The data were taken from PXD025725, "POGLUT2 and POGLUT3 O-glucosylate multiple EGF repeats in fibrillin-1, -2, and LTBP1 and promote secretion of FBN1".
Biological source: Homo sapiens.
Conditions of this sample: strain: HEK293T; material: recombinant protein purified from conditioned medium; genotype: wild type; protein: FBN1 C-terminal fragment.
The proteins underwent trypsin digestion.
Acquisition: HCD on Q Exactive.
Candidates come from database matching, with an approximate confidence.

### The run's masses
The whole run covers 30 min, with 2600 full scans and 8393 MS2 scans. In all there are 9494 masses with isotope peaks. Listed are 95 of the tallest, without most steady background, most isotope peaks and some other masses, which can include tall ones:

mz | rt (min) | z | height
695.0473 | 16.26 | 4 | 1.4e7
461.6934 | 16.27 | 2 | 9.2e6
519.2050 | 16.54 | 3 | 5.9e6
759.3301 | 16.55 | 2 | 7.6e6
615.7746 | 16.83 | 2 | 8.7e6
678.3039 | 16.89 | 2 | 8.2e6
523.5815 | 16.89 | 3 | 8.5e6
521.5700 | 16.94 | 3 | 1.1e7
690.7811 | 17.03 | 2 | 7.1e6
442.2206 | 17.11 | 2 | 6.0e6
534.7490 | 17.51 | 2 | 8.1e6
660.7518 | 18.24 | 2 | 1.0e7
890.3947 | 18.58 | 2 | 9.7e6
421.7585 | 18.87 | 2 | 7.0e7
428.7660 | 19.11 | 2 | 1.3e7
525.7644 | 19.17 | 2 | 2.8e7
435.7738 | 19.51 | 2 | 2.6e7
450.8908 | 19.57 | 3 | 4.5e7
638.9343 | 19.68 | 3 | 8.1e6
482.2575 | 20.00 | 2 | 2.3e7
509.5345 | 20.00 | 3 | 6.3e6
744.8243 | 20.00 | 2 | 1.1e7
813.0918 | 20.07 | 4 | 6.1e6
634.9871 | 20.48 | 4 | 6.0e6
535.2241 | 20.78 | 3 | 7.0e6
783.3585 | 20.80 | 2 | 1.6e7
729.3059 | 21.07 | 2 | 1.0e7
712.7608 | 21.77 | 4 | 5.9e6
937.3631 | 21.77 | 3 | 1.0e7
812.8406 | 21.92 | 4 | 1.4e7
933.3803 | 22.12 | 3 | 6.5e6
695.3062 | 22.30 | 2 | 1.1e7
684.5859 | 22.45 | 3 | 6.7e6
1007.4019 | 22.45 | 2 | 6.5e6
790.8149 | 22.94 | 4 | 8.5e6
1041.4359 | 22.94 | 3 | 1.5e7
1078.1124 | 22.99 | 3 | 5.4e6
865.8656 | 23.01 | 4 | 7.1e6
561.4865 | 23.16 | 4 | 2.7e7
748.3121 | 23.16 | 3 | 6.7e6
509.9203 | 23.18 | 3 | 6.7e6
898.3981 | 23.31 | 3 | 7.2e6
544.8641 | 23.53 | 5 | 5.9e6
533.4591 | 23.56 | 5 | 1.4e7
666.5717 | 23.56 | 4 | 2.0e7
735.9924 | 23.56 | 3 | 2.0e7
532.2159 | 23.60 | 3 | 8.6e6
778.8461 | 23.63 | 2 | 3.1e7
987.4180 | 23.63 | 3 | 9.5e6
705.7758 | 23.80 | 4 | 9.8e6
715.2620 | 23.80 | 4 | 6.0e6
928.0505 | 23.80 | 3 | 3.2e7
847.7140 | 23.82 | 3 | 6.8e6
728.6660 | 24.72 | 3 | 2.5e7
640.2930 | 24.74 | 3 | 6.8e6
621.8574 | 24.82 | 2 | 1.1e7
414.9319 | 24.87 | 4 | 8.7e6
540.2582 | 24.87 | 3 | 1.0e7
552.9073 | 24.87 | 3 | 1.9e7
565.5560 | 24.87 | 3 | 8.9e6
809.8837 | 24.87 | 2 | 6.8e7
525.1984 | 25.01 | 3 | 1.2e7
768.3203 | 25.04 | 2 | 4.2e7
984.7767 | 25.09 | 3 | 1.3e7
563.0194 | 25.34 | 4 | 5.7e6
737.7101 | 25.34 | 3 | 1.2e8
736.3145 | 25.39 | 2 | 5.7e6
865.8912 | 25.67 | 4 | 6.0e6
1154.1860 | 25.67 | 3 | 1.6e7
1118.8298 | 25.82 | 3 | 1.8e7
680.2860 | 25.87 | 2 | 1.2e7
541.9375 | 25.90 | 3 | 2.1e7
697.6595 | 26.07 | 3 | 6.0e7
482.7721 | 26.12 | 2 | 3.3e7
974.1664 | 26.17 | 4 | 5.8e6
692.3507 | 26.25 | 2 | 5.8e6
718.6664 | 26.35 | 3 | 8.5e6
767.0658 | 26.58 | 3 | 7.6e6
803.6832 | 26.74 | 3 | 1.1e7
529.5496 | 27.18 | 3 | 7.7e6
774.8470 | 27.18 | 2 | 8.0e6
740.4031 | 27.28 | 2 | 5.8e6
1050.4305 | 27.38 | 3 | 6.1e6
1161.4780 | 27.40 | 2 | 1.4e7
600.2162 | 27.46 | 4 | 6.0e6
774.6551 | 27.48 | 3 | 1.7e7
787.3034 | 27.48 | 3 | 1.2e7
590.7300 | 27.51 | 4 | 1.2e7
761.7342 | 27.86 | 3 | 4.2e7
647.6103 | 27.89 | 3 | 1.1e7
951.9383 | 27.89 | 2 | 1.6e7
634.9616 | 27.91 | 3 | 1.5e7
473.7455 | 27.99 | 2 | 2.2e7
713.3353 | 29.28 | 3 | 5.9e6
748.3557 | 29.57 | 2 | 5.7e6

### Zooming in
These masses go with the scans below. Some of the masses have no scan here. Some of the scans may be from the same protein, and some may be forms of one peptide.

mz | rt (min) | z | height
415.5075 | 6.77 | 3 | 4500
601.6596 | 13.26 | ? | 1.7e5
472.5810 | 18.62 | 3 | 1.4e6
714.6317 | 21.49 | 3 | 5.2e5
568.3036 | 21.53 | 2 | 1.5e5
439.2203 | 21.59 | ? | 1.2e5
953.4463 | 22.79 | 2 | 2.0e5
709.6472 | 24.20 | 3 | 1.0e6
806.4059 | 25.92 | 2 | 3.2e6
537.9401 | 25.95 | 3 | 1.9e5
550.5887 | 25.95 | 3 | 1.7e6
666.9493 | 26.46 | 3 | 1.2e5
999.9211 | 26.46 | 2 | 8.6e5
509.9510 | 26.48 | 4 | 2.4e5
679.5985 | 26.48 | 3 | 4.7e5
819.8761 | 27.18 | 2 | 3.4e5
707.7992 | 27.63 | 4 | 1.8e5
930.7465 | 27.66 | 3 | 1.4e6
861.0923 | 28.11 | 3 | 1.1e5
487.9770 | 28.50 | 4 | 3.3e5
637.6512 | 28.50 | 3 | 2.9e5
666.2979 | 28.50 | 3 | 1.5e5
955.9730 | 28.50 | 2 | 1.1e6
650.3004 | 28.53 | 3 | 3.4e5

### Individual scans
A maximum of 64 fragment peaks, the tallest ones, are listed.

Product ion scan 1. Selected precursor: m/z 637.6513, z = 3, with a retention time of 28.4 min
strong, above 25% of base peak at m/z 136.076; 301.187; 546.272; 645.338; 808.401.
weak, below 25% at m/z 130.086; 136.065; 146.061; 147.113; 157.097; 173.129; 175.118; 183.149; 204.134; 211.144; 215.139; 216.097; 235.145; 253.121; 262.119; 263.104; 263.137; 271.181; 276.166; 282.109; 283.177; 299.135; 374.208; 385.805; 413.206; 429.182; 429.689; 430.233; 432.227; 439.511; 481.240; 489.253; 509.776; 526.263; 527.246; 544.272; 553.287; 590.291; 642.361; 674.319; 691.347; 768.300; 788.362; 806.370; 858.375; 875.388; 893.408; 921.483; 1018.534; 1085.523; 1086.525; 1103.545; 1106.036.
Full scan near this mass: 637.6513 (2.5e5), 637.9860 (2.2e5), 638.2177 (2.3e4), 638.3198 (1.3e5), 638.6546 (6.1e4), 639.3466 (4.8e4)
Labelled peaks: y(1) +K 147.113; y(2) +G 204.134; y(3) +P 301.187; y(4) +M 432.227; y(5) +G 489.253; y(6) +G 546.272; y(7) +V 645.338; y(8) +Y 808.401; y(9) +L 921.483; y(10) +P 1018.534; y(10)++ 509.776; y(11)++ +S 553.287; b(2) +QS 216.097; b(4) +TL 430.233; b(5) +N 544.272; b(6) +F 691.347; b(7) +D 806.370; b(8) +S 893.408; b(10) +PL 1103.545; y(1)-NH3 130.086; y(3)-H2O 283.177; b(3)-H2O 299.135; b(4)-NH3 413.206; b(5)-H2O 526.263; b(5)-NH3 527.246; b(6)-NH3 674.319; b(7)-H2O 788.362; b(8)-H2O 875.388; b(10)-H2O 1085.523; b(10)-NH3 1086.525; int(VG) 157.097; int(PL-CO) 183.149; int(PL) 211.144; int(TL) 215.139; int(YV-CO) 235.145; int(NF) 262.119; int(FD) 263.104; int(YV) 263.137; int(PLY) 374.208; imm. Y 136.076
Match: QSTLNFDSPLYVGGMPGK
Probability correct: 99%
From: Slit homolog 2 protein (SLIT2, O94813)

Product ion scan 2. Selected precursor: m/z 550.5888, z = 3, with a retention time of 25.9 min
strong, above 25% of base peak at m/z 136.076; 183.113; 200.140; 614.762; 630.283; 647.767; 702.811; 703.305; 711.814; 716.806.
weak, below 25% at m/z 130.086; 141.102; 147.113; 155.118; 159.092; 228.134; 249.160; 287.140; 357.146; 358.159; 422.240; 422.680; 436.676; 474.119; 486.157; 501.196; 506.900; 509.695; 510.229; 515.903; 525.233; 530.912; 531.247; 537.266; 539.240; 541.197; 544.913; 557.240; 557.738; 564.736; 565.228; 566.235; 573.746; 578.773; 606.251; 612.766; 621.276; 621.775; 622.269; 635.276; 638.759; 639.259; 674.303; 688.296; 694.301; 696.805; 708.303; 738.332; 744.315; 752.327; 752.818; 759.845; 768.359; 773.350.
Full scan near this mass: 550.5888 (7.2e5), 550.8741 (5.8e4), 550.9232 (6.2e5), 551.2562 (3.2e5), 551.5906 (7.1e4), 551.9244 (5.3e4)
Labelled peaks: y(1) +K 147.113; y(3) +FQ 422.240; y(4) +D 537.266; y(9)++ 573.746; y(10)++ +I 630.283; y(11)++ +Y 711.814; y(12)++ +L 768.359; b(2) +NL 228.134; y(1)-NH3 130.086; y(9)-H2O++ 564.736; y(9)-NH3++ 565.228; y(10)-H2O++ 621.276; y(10)-NH3++ 621.775; y(11)-H2O++ 702.811; y(11)-NH3++ 703.305; y(12)-NH3++ 759.845; a(2) 200.140; prec-NH3+++ 544.913; imm. Y 136.076
Match: NLYINSELQDFQK + a calcium ion in place of two protons (+37.947 Da) (site open)
Probability correct: 90%
From: Slit homolog 2 protein (SLIT2, O94813)

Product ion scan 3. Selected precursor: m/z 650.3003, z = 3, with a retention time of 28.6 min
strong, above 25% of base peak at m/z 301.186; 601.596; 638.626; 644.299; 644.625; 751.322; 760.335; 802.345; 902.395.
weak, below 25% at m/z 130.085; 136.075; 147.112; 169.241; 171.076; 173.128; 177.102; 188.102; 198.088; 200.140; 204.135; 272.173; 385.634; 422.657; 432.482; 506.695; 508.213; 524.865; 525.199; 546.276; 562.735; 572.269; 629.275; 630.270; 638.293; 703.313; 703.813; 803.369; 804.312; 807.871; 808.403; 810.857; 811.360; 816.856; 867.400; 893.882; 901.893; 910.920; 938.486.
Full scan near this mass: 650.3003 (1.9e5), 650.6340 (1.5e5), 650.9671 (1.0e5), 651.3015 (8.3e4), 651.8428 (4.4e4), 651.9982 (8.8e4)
Compared with scan 1, this peptide measures about 37.95 Da heavier. Recurring here: that scan's y(1), y(2), y(3) and y(8).
Labelled peaks: y(1) +K 147.112; y(2) +G 204.135; y(3) +P 301.186; y(8) 808.403; y(13)++ 703.313; y(14)++ +N 760.335; y(16)++ +TL 867.400; y(17)++ +S 910.920; y(1)-NH3 130.085; y(14)-H2O++ 751.322; y(15)-H2O++ 807.871; y(17)-NH3++ 902.395; b(2)-H2O 198.088; a(2) 188.102; prec-H2O+++ 644.299; prec-NH3+++ 644.625; imm. Y 136.075; y(13)++ 13C 703.813
Match: QSTLNFDSPLYVGGMPGK + a potassium ion in place of a proton (+37.956 Da) (site open)
Probability correct: 90%
From: Slit homolog 2 protein (SLIT2, O94813)

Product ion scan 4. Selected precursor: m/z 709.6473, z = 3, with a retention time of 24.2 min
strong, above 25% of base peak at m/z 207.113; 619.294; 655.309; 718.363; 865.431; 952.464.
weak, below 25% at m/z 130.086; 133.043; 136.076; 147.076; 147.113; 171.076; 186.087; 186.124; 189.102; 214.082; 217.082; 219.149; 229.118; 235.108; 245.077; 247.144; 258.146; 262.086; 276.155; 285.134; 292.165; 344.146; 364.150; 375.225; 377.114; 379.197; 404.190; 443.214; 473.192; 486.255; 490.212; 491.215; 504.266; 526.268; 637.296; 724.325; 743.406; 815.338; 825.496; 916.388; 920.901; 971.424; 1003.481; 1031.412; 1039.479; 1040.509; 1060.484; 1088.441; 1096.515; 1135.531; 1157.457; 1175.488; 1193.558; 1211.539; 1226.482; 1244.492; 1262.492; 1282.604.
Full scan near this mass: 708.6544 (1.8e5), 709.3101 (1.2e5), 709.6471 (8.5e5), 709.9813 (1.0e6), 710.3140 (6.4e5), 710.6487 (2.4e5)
Labelled peaks: y(1) +K 147.113; y(2) +E 276.155; y(3) +V 375.225; y(4) +E 504.266; y(5) +D 619.294; y(6) +V 718.363; y(7) +F 865.431; y(8) +S 952.464; y(10) +GS 1096.515; y(11) +D 1211.539; b(2) +KY 292.165; b(3) +S 379.197; b(4) +F 526.268; b(5) +E 655.309; b(6) +C[Carbamidomethyl] 815.338; b(7) +T 916.388; b(8) +D 1031.412; b(9) +G 1088.441; b(11) +SS 1262.492; y(1)-NH3 130.086; y(2)-H2O 258.146; y(4)-H2O 486.255; b(5)-H2O 637.296; b(10)-H2O 1157.457; b(11)-H2O 1244.492; int(SF-CO) 207.113; int(TD) 217.082; int(FV-CO) 219.149; int(EV) 229.118; int(SF) 235.108; int(DE) 245.077; int(FV) 247.144; int(C[Carbamidomethyl]T) 262.086; int(VDE) 344.146; int(SFE) 364.150; int(C[Carbamidomethyl]TD) 377.114; int(VDEV) 443.214; int(FVDE) 491.215; imm. C(cam) 133.043; imm. Y 136.076
Match: KYSFEC[Carbamidomethyl]TDGSSFVDEVEK
Probability correct: 99%
From: Slit homolog 2 protein (SLIT2, O94813)

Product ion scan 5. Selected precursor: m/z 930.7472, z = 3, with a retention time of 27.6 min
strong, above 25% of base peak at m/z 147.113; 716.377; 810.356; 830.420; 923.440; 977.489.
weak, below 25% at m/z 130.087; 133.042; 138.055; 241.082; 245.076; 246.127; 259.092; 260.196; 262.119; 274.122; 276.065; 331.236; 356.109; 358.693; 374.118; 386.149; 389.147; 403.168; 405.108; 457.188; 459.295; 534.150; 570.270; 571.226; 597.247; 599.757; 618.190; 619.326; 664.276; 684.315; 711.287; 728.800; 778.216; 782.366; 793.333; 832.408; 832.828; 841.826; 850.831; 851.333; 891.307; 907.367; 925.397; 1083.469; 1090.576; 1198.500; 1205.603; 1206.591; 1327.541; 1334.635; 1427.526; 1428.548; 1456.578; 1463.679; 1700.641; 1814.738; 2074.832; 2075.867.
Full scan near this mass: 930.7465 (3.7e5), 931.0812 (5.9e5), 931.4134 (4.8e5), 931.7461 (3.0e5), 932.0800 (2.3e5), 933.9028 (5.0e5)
Labelled peaks: y(1) +K 147.113; y(2) +I 260.196; y(3) +A 331.236; y(4) +Q 459.295; y(5) +C[Carbamidomethyl] 619.326; y(6) +P 716.377; y(6)++ 358.693; y(7) +N 830.420; y(8) +F 977.489; y(9) +L 1090.576; y(10) +D 1205.603; y(11) +E 1334.635; y(12) +E 1463.679; b(2) +C[Carbamidomethyl]L 274.122; b(3) +E 403.168; b(5) +GH 597.247; b(7) +GG 711.287; b(8) +V 810.356; b(9) +L 923.440; b(10) +C[Carbamidomethyl] 1083.469; b(11) +D 1198.500; b(11)++ 599.757; b(12) +E 1327.541; b(12)++ 664.276; b(13) +E 1456.578; b(13)++ 728.800; b(15) +ED 1700.641; b(15)++ 850.831; b(16)++ +L 907.367; b(18) +FN 2074.832; y(1)-NH3 130.087; y(15)-H2O++ 925.397; b(15)-H2O++ 841.826; a(1) 133.042; a(2) 246.127; a(8) 782.366; int(EE-H2O) 241.082; int(DE) 245.076; int(EE) 259.092; int(FN) 262.119; int(C[Carbamidomethyl]D) 276.065; int(DEE-H2O) 356.109; int(DEE) 374.118; int(PC[Carbamidomethyl]Q) 386.149; int(LC[Carbamidomethyl]D) 389.147; int(C[Carbamidomethyl]DE) 405.108; int(PC[Carbamidomethyl]QA) 457.188; int(C[Carbamidomethyl]DEE) 534.150; int(PC[Carbamidomethyl]QAI) 570.270; b(15)++ 13C 851.333
Match: C[Carbamidomethyl]LEGHGGVLC[Carbamidomethyl]DEEEDLFNPC[Carbamidomethyl]QAIK
Probability correct: 99%
From: Slit homolog 2 protein (SLIT2, O94813)

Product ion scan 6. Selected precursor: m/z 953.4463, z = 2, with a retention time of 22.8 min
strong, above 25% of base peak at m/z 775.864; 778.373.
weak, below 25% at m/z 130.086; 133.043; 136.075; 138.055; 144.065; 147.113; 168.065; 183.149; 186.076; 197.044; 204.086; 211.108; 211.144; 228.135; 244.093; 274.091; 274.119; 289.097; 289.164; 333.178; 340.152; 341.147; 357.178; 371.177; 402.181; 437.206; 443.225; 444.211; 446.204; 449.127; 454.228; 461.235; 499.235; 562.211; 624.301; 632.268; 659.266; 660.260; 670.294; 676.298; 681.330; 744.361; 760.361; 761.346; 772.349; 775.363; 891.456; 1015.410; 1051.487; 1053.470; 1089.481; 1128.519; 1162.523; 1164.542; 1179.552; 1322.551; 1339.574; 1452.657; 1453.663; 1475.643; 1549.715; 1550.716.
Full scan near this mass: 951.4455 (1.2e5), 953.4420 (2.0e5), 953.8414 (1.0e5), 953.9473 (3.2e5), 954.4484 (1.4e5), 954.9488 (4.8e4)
Labelled peaks: y(1) +K 147.113; y(3) +GE 333.178; y(4) +Q 461.235; y(5) +Y 624.301; y(6) +G 681.330; y(7) +P 778.373; y(8) +L 891.456; y(9) +C[Carbamidomethyl] 1051.487; y(10) +Q 1179.552; y(11) +C[Carbamidomethyl] 1339.574; y(11)++ 670.294; y(12) +I 1452.657; y(13) +P 1549.715; y(13)++ 775.363; b(2) +IN 228.135; b(3) +E 357.178; b(4) +P 454.228; b(9) 1128.519; y(1)-NH3 130.086; y(4)-H2O 443.225; y(4)-NH3 444.211; y(7)-H2O 760.361; y(7)-NH3 761.346; y(10)-NH3 1162.523; y(11)-NH3 1322.551; b(2)-NH3 211.108; b(3)-NH3 340.152; b(4)-NH3 437.206; int(PI-CO) 183.149; int(PI) 211.144; int(NE) 244.093; int(C[Carbamidomethyl]Q) 289.097; int(NEP) 341.147; int(PIC[Carbamidomethyl]) 371.177; int(IC[Carbamidomethyl]Q) 402.181; int(PGYQ) 446.204; int(C[Carbamidomethyl]QC[Carbamidomethyl]) 449.127; int(PIC[Carbamidomethyl]Q) 499.235; int(IC[Carbamidomethyl]QC[Carbamidomethyl]) 562.211; int(PGYQGE) 632.268; int(PIC[Carbamidomethyl]QC[Carbamidomethyl]) 659.266; int(PIC[Carbamidomethyl]QC[Carbamidomethyl]L) 772.349; imm. C(cam) 133.043; imm. Y 136.075; y(13)++ 13C 775.864; y(13) 13C 1550.716
Match: INEPIC[Carbamidomethyl]QC[Carbamidomethyl]LPGYQGEK
Probability correct: 99%
From: Slit homolog 2 protein (SLIT2, O94813)

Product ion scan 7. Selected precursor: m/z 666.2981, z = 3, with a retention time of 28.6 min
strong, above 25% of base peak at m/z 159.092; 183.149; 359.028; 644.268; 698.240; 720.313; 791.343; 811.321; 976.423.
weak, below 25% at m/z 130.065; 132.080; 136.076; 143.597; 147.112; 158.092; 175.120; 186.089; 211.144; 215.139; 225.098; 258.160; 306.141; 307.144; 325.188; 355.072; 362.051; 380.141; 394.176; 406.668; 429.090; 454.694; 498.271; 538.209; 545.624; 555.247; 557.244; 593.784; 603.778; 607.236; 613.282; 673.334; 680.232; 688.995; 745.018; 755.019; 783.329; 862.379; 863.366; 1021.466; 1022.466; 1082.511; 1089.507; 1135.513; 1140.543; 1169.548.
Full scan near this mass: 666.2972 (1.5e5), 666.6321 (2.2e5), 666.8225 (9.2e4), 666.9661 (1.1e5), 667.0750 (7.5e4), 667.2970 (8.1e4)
Labelled peaks: y(1) +K 147.112; y(2) +C[Carbamidomethyl] 307.144; y(3) +S 394.176; y(4) +Y 557.244; y(5) +S 644.268; y(6) +F 791.343; y(7) +A 862.379; y(8) +N 976.423; y(9) +I 1089.507; y(10)++ +P 593.784; b(3) +C[Pyro-carbamidomethyl]VH 380.141; b(5) +GT 538.209; b(6) +C[Carbamidomethyl] 698.240; b(7) +L 811.321; b(8)++ +P 454.694; b(9) +I 1021.466; b(10) +N 1135.513; b(11)++ +A 603.778; y(10)-NH3 1169.548; b(6)-H2O 680.232; a(7) 783.329; int(NA-CO) 158.092; int(LP-CO) 183.149; int(NA) 186.089; int(LP) 211.144; int(PIN) 325.188; imm. Y 136.076; b(9) 13C 1022.466
Match: C[Pyro-carbamidomethyl]VHGTC[Carbamidomethyl]LPINAFSYSC[Carbamidomethyl]K
Probability correct: 70%
Also possible: other (30%)
From: Slit homolog 2 protein (SLIT2, O94813), if the peptide is right

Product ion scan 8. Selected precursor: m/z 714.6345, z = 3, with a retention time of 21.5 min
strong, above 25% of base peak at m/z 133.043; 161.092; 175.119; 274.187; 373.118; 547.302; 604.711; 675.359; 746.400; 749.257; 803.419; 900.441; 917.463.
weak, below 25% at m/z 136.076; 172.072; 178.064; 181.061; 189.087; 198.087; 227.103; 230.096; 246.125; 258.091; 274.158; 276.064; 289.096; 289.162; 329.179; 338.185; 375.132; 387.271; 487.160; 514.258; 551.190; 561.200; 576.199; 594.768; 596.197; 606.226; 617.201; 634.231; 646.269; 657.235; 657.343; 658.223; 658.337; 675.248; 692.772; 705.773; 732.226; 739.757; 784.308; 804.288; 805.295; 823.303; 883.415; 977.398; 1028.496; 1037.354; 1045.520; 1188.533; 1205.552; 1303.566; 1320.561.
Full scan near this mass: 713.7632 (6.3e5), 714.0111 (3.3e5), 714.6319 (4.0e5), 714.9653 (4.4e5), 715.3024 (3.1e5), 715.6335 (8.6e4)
Labelled peaks: y(1) +R 175.119; y(2) +V 274.187; y(3) +I 387.271; y(4) +C[Carbamidomethyl] 547.302; y(4)++ 274.158; y(5) +Q 675.359; y(5)++ 338.185; y(6) +A 746.400; y(7) +G 803.419; y(8) +N 917.463; y(9) +Q 1045.520; y(10) +C[Carbamidomethyl] 1205.552; y(16)++ 977.398; b(2) +TS 189.087; b(5) +PC[Carbamidomethyl]D 561.200; b(6) +N 675.248; y(5)-NH3 658.337; y(8)-NH3 900.441; y(9)-NH3 1028.496; y(10)-NH3 1188.533; y(10)-NH3++ 594.768; b(6)-H2O 657.235; a(2) 161.092; int(NG) 172.072; int(PC[Carbamidomethyl]-CO) 230.096; int(PC[Carbamidomethyl]) 258.091; int(C[Carbamidomethyl]D) 276.064; int(C[Carbamidomethyl]Q) 289.096; int(PC[Carbamidomethyl]D) 373.118; int(PC[Carbamidomethyl]DN) 487.160; int(FDC[Carbamidomethyl]Q) 551.190; int(PC[Carbamidomethyl]DNF) 634.231; int(PC[Carbamidomethyl]DNFD) 749.257; imm. C(cam) 133.043
Match: TSPC[Carbamidomethyl]DNFDC[Carbamidomethyl]QNGAQC[Carbamidomethyl]IVR
Probability correct: 99%
From: Slit homolog 2 protein (SLIT2, O94813)

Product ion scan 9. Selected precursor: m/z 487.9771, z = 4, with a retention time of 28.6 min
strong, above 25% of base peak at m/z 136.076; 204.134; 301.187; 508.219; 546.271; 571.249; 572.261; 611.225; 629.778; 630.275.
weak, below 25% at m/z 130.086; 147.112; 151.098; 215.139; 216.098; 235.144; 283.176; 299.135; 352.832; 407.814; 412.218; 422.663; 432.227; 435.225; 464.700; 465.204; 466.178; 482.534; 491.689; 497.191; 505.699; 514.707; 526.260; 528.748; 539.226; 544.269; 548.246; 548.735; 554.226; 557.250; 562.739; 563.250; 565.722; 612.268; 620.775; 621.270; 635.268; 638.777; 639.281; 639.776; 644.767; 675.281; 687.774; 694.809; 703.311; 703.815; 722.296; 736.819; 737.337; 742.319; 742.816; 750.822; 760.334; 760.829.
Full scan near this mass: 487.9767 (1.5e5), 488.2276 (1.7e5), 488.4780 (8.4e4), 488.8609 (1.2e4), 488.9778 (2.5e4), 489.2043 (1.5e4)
The same neutral mass and time as scan 3, whose y(2), y(3), y(13)++ and y(14)++ are here too. So this is probably the same peptide, though this scan can't settle it alone.
Labelled peaks: none
Match: no reliable match

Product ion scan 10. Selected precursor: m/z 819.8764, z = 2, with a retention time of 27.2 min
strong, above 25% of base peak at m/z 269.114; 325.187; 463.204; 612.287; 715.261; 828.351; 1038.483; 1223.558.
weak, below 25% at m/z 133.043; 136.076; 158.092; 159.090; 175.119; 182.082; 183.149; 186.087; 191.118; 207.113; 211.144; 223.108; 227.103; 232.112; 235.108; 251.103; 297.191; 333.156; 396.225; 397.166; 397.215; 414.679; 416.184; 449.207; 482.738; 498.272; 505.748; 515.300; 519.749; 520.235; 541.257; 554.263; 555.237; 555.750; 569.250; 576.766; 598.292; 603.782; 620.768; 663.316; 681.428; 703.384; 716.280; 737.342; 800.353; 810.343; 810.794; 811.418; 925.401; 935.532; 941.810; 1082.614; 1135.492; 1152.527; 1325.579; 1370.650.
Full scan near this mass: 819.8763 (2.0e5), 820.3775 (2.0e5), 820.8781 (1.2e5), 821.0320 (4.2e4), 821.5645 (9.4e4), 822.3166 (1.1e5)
Labelled peaks: y(1) +Y 182.082; y(2) +S 269.114; y(3) +F 416.184; b(3) +C[Carbamidomethyl]VH 397.166; b(5) +GT 555.237; b(6) +C[Carbamidomethyl] 715.261; b(7) +L 828.351; b(7)++ 414.679; b(8) +P 925.401; b(8)++ 463.204; b(9) +I 1038.483; b(9)++ 519.749; b(10) +N 1152.527; b(10)++ 576.766; b(11) +A 1223.558; b(11)++ 612.287; b(12) +F 1370.650; y(2)-H2O 251.103; b(7)-H2O 810.343; b(10)-NH3 1135.492; b(11)-NH3++ 603.782; a(1) 133.043; a(2) 232.112; a(7) 800.353; int(NA-CO) 158.092; int(LP-CO) 183.149; int(NA) 186.087; int(FS-CO) 207.113; int(LP) 211.144; int(FS) 235.108; int(PIN) 325.187; int(NAF) 333.156; int(PINA) 396.225; imm. Y 136.076
Match: C[Carbamidomethyl]VHGTC[Carbamidomethyl]LPINAFSY
Probability correct: 99%
From: Slit homolog 2 protein (SLIT2, O94813)

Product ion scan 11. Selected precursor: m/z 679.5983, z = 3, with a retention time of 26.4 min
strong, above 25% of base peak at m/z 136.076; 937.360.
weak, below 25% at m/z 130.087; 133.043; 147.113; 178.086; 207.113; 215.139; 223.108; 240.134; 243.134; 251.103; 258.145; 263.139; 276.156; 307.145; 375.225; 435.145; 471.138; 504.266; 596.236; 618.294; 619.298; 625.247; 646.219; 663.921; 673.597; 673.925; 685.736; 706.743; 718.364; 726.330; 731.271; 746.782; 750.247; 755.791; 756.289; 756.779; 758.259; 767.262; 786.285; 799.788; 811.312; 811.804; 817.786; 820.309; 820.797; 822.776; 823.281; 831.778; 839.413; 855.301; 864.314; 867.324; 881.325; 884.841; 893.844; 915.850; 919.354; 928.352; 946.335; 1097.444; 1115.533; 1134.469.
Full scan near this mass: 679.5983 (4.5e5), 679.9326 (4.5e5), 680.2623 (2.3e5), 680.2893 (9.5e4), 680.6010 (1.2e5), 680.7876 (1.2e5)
Against scan 4, this peptide measures about 90.15 Da lighter. Shared peaks include that scan's y(1), y(2), y(3), y(4), y(5) and y(6).
Labelled peaks: y(1) +K 147.113; y(2) +E 276.156; y(3) +V 375.225; y(4) +E 504.266; y(5) +D 619.298; y(6) +V 718.364; y(11)++ 625.247; y(13)++ +C[Carbamidomethyl]T 755.791; y(14)++ +E 820.309; y(15)++ +F 893.844; y(15)+++ 596.236; y(16)++ +S 937.360; b(2) +YS 251.103; y(1)-NH3 130.087; y(2)-H2O 258.145; y(13)-H2O++ 746.782; y(14)-H2O++ 811.312; y(14)-NH3++ 811.804; y(15)-H2O++ 884.841; y(16)-H2O++ 928.352; a(2) 223.108; prec-H2O+++ 673.597; prec-NH3+++ 673.925; imm. C(cam) 133.043; imm. Y 136.076; y(13)++ 13C 756.289
Match: YSFEC[Carbamidomethyl]TDGSSFVDEVEK, carrying a calcium ion in place of two protons (+37.947 Da) at an undetermined site
Probability correct: 90%
From: Slit homolog 2 protein (SLIT2, O94813)

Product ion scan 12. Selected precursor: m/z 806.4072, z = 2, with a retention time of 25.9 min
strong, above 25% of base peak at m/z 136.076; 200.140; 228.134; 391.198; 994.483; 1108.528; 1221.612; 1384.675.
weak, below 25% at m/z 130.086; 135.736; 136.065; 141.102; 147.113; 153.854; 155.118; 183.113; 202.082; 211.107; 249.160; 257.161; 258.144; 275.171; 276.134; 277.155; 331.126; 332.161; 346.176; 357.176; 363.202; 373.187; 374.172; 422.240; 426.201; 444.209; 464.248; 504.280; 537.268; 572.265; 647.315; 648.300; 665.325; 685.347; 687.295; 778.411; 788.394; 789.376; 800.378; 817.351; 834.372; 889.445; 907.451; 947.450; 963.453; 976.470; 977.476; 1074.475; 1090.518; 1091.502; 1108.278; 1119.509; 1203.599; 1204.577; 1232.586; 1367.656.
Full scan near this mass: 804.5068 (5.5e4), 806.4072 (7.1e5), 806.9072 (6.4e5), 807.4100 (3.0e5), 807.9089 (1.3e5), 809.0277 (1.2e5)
Against scan 2, this peptide measures about 37.94 Da lighter. The peaks in common include that scan's b(2), y(1), y(3) and y(4).
Labelled peaks: y(1) +K 147.113; y(2) +Q 275.171; y(3) +F 422.240; y(4) +D 537.268; y(5) +Q 665.325; y(6) +L 778.411; y(7) +E 907.451; y(8) +S 994.483; y(9) +N 1108.528; y(10) +I 1221.612; y(11) +Y 1384.675; b(2) +NL 228.134; b(3) +Y 391.198; b(4) +I 504.280; y(1)-NH3 130.086; y(2)-H2O 257.161; y(2)-NH3 258.144; y(5)-H2O 647.315; y(5)-NH3 648.300; y(7)-H2O 889.445; y(8)-H2O 976.470; y(9)-H2O 1090.518; y(9)-NH3 1091.502; y(10)-H2O 1203.599; y(10)-NH3 1204.577; y(11)-NH3 1367.656; b(2)-NH3 211.107; b(3)-H2O 373.187; b(3)-NH3 374.172; a(2) 200.140; a(3) 363.202; int(NS) 202.082; int(LY-CO) 249.160; int(FQ) 276.134; int(LY) 277.155; int(NSE) 331.126; int(LQD) 357.176; int(INSE) 444.209; imm. Y 136.076
Match: NLYINSELQDFQK
Probability correct: 99%
From: Slit homolog 2 protein (SLIT2, O94813)

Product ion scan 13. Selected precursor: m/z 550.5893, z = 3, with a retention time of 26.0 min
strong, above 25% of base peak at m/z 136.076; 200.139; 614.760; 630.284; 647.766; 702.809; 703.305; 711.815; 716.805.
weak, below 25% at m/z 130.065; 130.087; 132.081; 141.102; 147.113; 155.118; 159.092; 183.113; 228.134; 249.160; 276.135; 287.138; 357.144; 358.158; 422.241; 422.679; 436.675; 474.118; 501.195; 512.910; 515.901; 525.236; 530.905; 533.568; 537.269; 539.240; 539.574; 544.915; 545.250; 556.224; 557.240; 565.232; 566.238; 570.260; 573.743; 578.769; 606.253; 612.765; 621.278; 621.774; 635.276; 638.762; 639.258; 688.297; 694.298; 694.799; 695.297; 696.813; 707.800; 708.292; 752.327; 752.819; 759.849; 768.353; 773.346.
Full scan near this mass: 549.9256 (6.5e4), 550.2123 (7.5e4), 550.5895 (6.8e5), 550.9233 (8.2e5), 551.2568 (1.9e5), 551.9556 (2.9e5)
The same precursor as scan 2 and at about the same time. Shared peaks include scan 2's b(2), y(1), y(3), y(4), y(9)++, y(10)++, y(11)++ and y(12)++.
Labelled peaks: y(1) +K 147.113; y(3) +FQ 422.241; y(4) +D 537.269; y(9)++ 573.743; y(10)++ +I 630.284; y(11)++ +Y 711.815; y(12)++ +L 768.353; b(2) +NL 228.134; y(1)-NH3 130.087; y(9)-NH3++ 565.232; y(10)-H2O++ 621.278; y(10)-NH3++ 621.774; y(11)-H2O++ 702.809; y(11)-NH3++ 703.305; y(12)-NH3++ 759.849; a(2) 200.139; prec-NH3+++ 544.915; int(FQ) 276.135; imm. Y 136.076; prec-NH3+++ 13C 545.250
Match: NLYINSELQDFQK + a calcium ion in place of two protons (+37.947 Da) (site open)
Probability correct: 90%
From: Slit homolog 2 protein (SLIT2, O94813)

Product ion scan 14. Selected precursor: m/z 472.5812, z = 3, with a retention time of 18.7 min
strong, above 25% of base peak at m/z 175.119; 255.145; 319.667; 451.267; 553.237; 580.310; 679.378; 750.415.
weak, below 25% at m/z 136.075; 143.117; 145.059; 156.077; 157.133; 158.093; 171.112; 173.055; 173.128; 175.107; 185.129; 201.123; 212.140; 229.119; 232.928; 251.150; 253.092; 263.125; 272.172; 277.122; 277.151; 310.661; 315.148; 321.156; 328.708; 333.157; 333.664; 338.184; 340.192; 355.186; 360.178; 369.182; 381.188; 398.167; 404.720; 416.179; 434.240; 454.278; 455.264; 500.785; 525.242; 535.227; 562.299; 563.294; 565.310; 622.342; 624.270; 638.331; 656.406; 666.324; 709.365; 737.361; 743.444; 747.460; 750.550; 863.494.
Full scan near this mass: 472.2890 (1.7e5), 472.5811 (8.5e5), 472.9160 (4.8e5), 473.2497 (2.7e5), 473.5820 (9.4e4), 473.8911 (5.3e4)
Labelled peaks: y(1) +R 175.119; y(2) +Y 338.184; y(3) +L 451.267; y(4) +E 580.310; y(5) +V 679.378; y(5)++ 340.192; y(6) +A 750.415; y(7) +I 863.494; y(8)++ +H 500.785; y(10)++ +KD 622.342; b(2) +GD 173.055; b(4) +KD 416.179; b(5) +H 553.237; b(5)++ 277.122; b(6) +I 666.324; b(6)++ 333.664; b(7) +A 737.361; b(7)++ 369.182; y(1)-NH3 158.093; y(2)-NH3 321.156; y(3)-NH3 434.240; y(4)-H2O 562.299; b(4)-H2O 398.167; b(5)-H2O 535.227; b(7)-H2O++ 360.178; a(2) 145.059; a(5) 525.242; a(6) 638.331; a(7) 709.365; int(AV-CO) 143.117; int(IA-CO) 157.133; int(AV) 171.112; int(IA) 185.129; int(VE-CO) 201.123; int(VE) 229.119; int(HI) 251.150; int(DH) 253.092; int(KDH) 381.188; imm. Y 136.075
Match: GDKDHIAVELYR
Probability correct: 99%
From: Slit homolog 2 protein (SLIT2, O94813)

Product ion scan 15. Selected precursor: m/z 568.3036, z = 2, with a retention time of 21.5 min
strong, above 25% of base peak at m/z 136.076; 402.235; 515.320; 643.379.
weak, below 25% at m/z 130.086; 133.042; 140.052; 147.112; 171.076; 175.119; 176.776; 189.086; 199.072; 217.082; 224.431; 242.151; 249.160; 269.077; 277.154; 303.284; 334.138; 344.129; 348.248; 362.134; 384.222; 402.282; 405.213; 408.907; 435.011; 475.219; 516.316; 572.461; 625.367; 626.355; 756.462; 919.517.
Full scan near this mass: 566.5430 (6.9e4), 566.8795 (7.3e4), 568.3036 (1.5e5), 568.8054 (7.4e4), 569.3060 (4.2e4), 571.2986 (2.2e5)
Labelled peaks: y(1) +K 147.112; y(4) +PSA 402.235; y(5) +I 515.320; y(6) +Q 643.379; y(7) +L 756.462; y(8) +Y 919.517; b(2) +ES 217.082; y(1)-NH3 130.086; y(4)-H2O 384.222; y(5)-H2O++ 249.160; y(6)-H2O 625.367; y(6)-NH3 626.355; b(2)-H2O 199.072; b(3)-H2O 362.134; b(4)-H2O 475.219; a(2) 189.086; int(LQ) 242.151; int(YL) 277.154; int(YLQ) 405.213; imm. Y 136.076
Match: ESYLQIPSAK
Probability correct: 99%
From: Slit homolog 2 protein (SLIT2, O94813)

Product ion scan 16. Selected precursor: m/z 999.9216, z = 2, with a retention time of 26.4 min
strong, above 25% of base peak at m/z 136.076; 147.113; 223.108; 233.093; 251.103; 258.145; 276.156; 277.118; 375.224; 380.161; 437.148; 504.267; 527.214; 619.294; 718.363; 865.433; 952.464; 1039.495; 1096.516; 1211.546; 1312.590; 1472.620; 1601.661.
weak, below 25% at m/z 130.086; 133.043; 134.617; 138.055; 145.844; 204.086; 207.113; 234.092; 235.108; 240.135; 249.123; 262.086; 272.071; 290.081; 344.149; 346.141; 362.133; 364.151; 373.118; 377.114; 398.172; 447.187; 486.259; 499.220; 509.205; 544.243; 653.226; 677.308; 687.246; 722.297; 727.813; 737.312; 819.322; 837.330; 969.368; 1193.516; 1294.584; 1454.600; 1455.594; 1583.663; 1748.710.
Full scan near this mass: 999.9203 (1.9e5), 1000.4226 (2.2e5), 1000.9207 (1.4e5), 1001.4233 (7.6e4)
Against scan 11, the neutral mass is about 37.94 Da lighter. Recurring here: that scan's b(2), y(1), y(2), y(3), y(4), y(5) and y(6).
Labelled peaks: y(1) +K 147.113; y(2) +E 276.156; y(3) +V 375.224; y(4) +E 504.267; y(5) +D 619.294; y(6) +V 718.363; y(7) +F 865.433; y(8) +S 952.464; y(9) +S 1039.495; y(10) +G 1096.516; y(11) +D 1211.546; y(12) +T 1312.590; y(13) +C[Carbamidomethyl] 1472.620; y(14) +E 1601.661; b(2) +YS 251.103; b(3) +F 398.172; b(4) +E 527.214; b(5) +C[Carbamidomethyl] 687.246; y(1)-NH3 130.086; y(2)-H2O 258.145; y(4)-H2O 486.259; y(12)-H2O 1294.584; y(13)-H2O 1454.600; y(13)-NH3 1455.594; y(13)-H2O++ 727.813; y(14)-H2O 1583.663; b(2)-H2O 233.093; b(3)-H2O 380.161; b(4)-H2O 509.205; a(2) 223.108; a(4) 499.220; int(SF-CO) 207.113; int(C[Carbamidomethyl]T-CO) 234.092; int(SF) 235.108; int(FE-CO) 249.123; int(C[Carbamidomethyl]T) 262.086; int(EC[Carbamidomethyl]-H2O) 272.071; int(FE) 277.118; int(EC[Carbamidomethyl]) 290.081; int(SFE-H2O) 346.141; int(SFE) 364.151; int(C[Carbamidomethyl]TD) 377.114; int(FEC[Carbamidomethyl]) 437.148; imm. C(cam) 133.043; imm. Y 136.076
Match: YSFEC[Carbamidomethyl]TDGSSFVDEVEK
Probability correct: 99%
From: Slit homolog 2 protein (SLIT2, O94813)

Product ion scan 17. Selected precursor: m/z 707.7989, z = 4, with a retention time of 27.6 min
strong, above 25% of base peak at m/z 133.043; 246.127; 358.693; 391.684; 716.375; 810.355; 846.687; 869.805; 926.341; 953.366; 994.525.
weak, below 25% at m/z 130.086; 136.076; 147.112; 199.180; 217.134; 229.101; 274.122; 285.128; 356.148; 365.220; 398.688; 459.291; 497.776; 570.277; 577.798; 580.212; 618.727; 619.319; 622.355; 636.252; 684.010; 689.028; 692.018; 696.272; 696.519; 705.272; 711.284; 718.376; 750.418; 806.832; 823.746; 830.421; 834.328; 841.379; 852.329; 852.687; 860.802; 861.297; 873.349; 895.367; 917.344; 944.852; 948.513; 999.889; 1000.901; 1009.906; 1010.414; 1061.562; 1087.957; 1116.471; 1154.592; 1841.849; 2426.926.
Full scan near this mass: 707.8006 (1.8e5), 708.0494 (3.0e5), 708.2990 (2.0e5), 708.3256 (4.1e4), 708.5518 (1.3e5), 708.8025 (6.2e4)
Compared with scan 5, this peptide measures about 37.95 Da heavier. The peaks in common include scan 5's b(7), b(8), y(1), y(4), y(5), y(6), y(6)++ and y(7). Shifted by that mass, divided by the ion's charge: scan 5's b(11)++ to 618.727, b(15)++ to 869.805, b(16)++ to 926.341.
Labelled peaks: y(1) +K 147.112; y(4) +QAI 459.291; y(5) +C[Carbamidomethyl] 619.319; y(6) +P 716.375; y(6)++ 358.693; y(7) +N 830.421; y(14)++ 873.349; y(15)++ +C[Carbamidomethyl] 953.366; y(16)++ +L 1009.906; y(18)++ +GV 1087.957; y(19)++ +G 1116.471; b(2) +C[Carbamidomethyl]L 274.122; b(7) 711.284; b(7)++ 356.148; b(8) +V 810.355; b(11)++ +LC[Carbamidomethyl]D[Cation:K] 618.727; b(15)++ 869.805; b(16)++ +L 926.341; b(17)++ +F 999.889; y(1)-NH3 130.086; y(15)-NH3++ 944.852; y(16)-H2O++ 1000.901; b(6)-H2O 636.252; b(15)-H2O++ 860.802; b(16)-H2O++ 917.344; a(1) 133.043; a(2) 246.127; b(15)-H2O++ 13C 861.297; y(16)++ 13C 1010.414
Match: C[Carbamidomethyl]LEGHGGVLC[Carbamidomethyl]DEEEDLFNPC[Carbamidomethyl]QAIK plus a potassium ion in place of a proton (+37.956 Da), site not determined
Probability correct: 90%
From: Slit homolog 2 protein (SLIT2, O94813)

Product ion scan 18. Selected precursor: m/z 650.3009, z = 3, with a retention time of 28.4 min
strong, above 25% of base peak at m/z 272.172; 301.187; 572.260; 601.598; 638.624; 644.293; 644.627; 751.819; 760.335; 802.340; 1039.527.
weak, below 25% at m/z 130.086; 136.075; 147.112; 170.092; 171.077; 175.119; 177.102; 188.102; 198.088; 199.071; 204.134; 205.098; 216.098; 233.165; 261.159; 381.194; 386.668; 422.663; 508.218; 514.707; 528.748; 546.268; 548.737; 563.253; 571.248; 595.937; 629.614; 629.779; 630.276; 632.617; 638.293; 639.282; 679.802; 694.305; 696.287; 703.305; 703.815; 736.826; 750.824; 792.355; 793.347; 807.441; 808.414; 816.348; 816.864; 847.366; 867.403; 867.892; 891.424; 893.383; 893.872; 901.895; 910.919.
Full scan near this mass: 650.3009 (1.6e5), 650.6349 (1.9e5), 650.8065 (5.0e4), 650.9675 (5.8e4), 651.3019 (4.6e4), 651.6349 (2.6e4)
The same neutral mass and time as scan 3, whose y(2), y(3), y(8), y(13)++, y(14)++, y(16)++ and y(17)++ recur. So it is probably the same peptide, although on its own this scan gives no match.
Labelled peaks: none
Match: unknown

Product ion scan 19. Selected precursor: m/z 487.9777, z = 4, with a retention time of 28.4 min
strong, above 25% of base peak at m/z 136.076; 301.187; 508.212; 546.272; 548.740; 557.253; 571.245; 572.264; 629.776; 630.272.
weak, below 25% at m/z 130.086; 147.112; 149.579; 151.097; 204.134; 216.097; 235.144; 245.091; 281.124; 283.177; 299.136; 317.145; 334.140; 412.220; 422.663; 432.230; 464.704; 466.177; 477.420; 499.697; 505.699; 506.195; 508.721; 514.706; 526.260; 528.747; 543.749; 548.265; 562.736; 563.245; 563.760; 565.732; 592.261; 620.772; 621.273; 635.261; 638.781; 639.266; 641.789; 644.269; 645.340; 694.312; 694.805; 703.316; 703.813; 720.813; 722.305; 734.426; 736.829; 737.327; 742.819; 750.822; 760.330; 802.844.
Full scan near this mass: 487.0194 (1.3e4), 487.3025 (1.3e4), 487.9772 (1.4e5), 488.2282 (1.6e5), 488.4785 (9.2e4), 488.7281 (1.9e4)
Same neutral mass and time as scan 3, whose y(2), y(3), y(13)++ and y(14)++ are here too. So this is probably the same peptide, although on its own this scan gives no match.
Labelled peaks: none
Match: not identified

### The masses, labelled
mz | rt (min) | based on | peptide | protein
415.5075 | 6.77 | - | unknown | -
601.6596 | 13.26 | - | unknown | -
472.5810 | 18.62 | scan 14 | GDKDHIAVELYR | SLIT2
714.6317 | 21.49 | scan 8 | TSPC[Carbamidomethyl]DNFDC[Carbamidomethyl]QNGAQC[Carbamidomethyl]IVR | SLIT2
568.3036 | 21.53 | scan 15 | ESYLQIPSAK | SLIT2
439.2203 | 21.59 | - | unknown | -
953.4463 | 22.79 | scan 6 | INEPIC[Carbamidomethyl]QC[Carbamidomethyl]LPGYQGEK | SLIT2
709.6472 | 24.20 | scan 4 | KYSFEC[Carbamidomethyl]TDGSSFVDEVEK | SLIT2
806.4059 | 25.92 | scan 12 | NLYINSELQDFQK | SLIT2
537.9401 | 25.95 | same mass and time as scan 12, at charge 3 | NLYINSELQDFQK | SLIT2
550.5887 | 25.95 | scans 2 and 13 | NLYINSELQDFQK + a calcium ion in place of two protons (+37.947 Da) (site open) | SLIT2
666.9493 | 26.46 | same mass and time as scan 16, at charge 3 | YSFEC[Carbamidomethyl]TDGSSFVDEVEK | SLIT2
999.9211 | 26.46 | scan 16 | YSFEC[Carbamidomethyl]TDGSSFVDEVEK | SLIT2
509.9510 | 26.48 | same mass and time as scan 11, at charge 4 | YSFEC[Carbamidomethyl]TDGSSFVDEVEK + a calcium ion in place of two protons (+37.947 Da) (site open) | SLIT2
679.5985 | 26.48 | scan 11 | YSFEC[Carbamidomethyl]TDGSSFVDEVEK with a calcium ion in place of two protons (+37.947 Da) (unlocalised) | SLIT2
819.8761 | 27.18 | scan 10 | C[Carbamidomethyl]VHGTC[Carbamidomethyl]LPINAFSY | SLIT2
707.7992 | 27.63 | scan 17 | C[Carbamidomethyl]LEGHGGVLC[Carbamidomethyl]DEEEDLFNPC[Carbamidomethyl]QAIK with a potassium ion in place of a proton (+37.956 Da); the site is not settled | SLIT2
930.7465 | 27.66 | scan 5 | C[Carbamidomethyl]LEGHGGVLC[Carbamidomethyl]DEEEDLFNPC[Carbamidomethyl]QAIK | SLIT2
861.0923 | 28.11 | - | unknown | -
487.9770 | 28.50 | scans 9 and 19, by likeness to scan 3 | QSTLNFDSPLYVGGMPGK with a potassium ion in place of a proton (+37.956 Da); the site is not settled | SLIT2
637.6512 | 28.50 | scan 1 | QSTLNFDSPLYVGGMPGK | SLIT2
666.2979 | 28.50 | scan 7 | C[Pyro-carbamidomethyl]VHGTC[Carbamidomethyl]LPINAFSYSC[Carbamidomethyl]K (uncertain) | SLIT2, if the peptide is right
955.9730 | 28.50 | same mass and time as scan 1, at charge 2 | QSTLNFDSPLYVGGMPGK | SLIT2
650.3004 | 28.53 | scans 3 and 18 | QSTLNFDSPLYVGGMPGK with a potassium ion in place of a proton (+37.956 Da) (unlocalised) | SLIT2

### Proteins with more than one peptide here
- Scans 1, 2, 3, 4, 5, 6, 8, 10, 11, 12, 13, 14, 15, 16 and 17: 10 peptides of Slit homolog 2 protein (SLIT2, O94813). These scans cover residues 1122-1155, 1168-1177, 1201-1212, 1270-1287, 1310-1322, 1380-1393, 1397-1420 and 1501-1518 of its 1529 residues. Scan 7 may belong here too.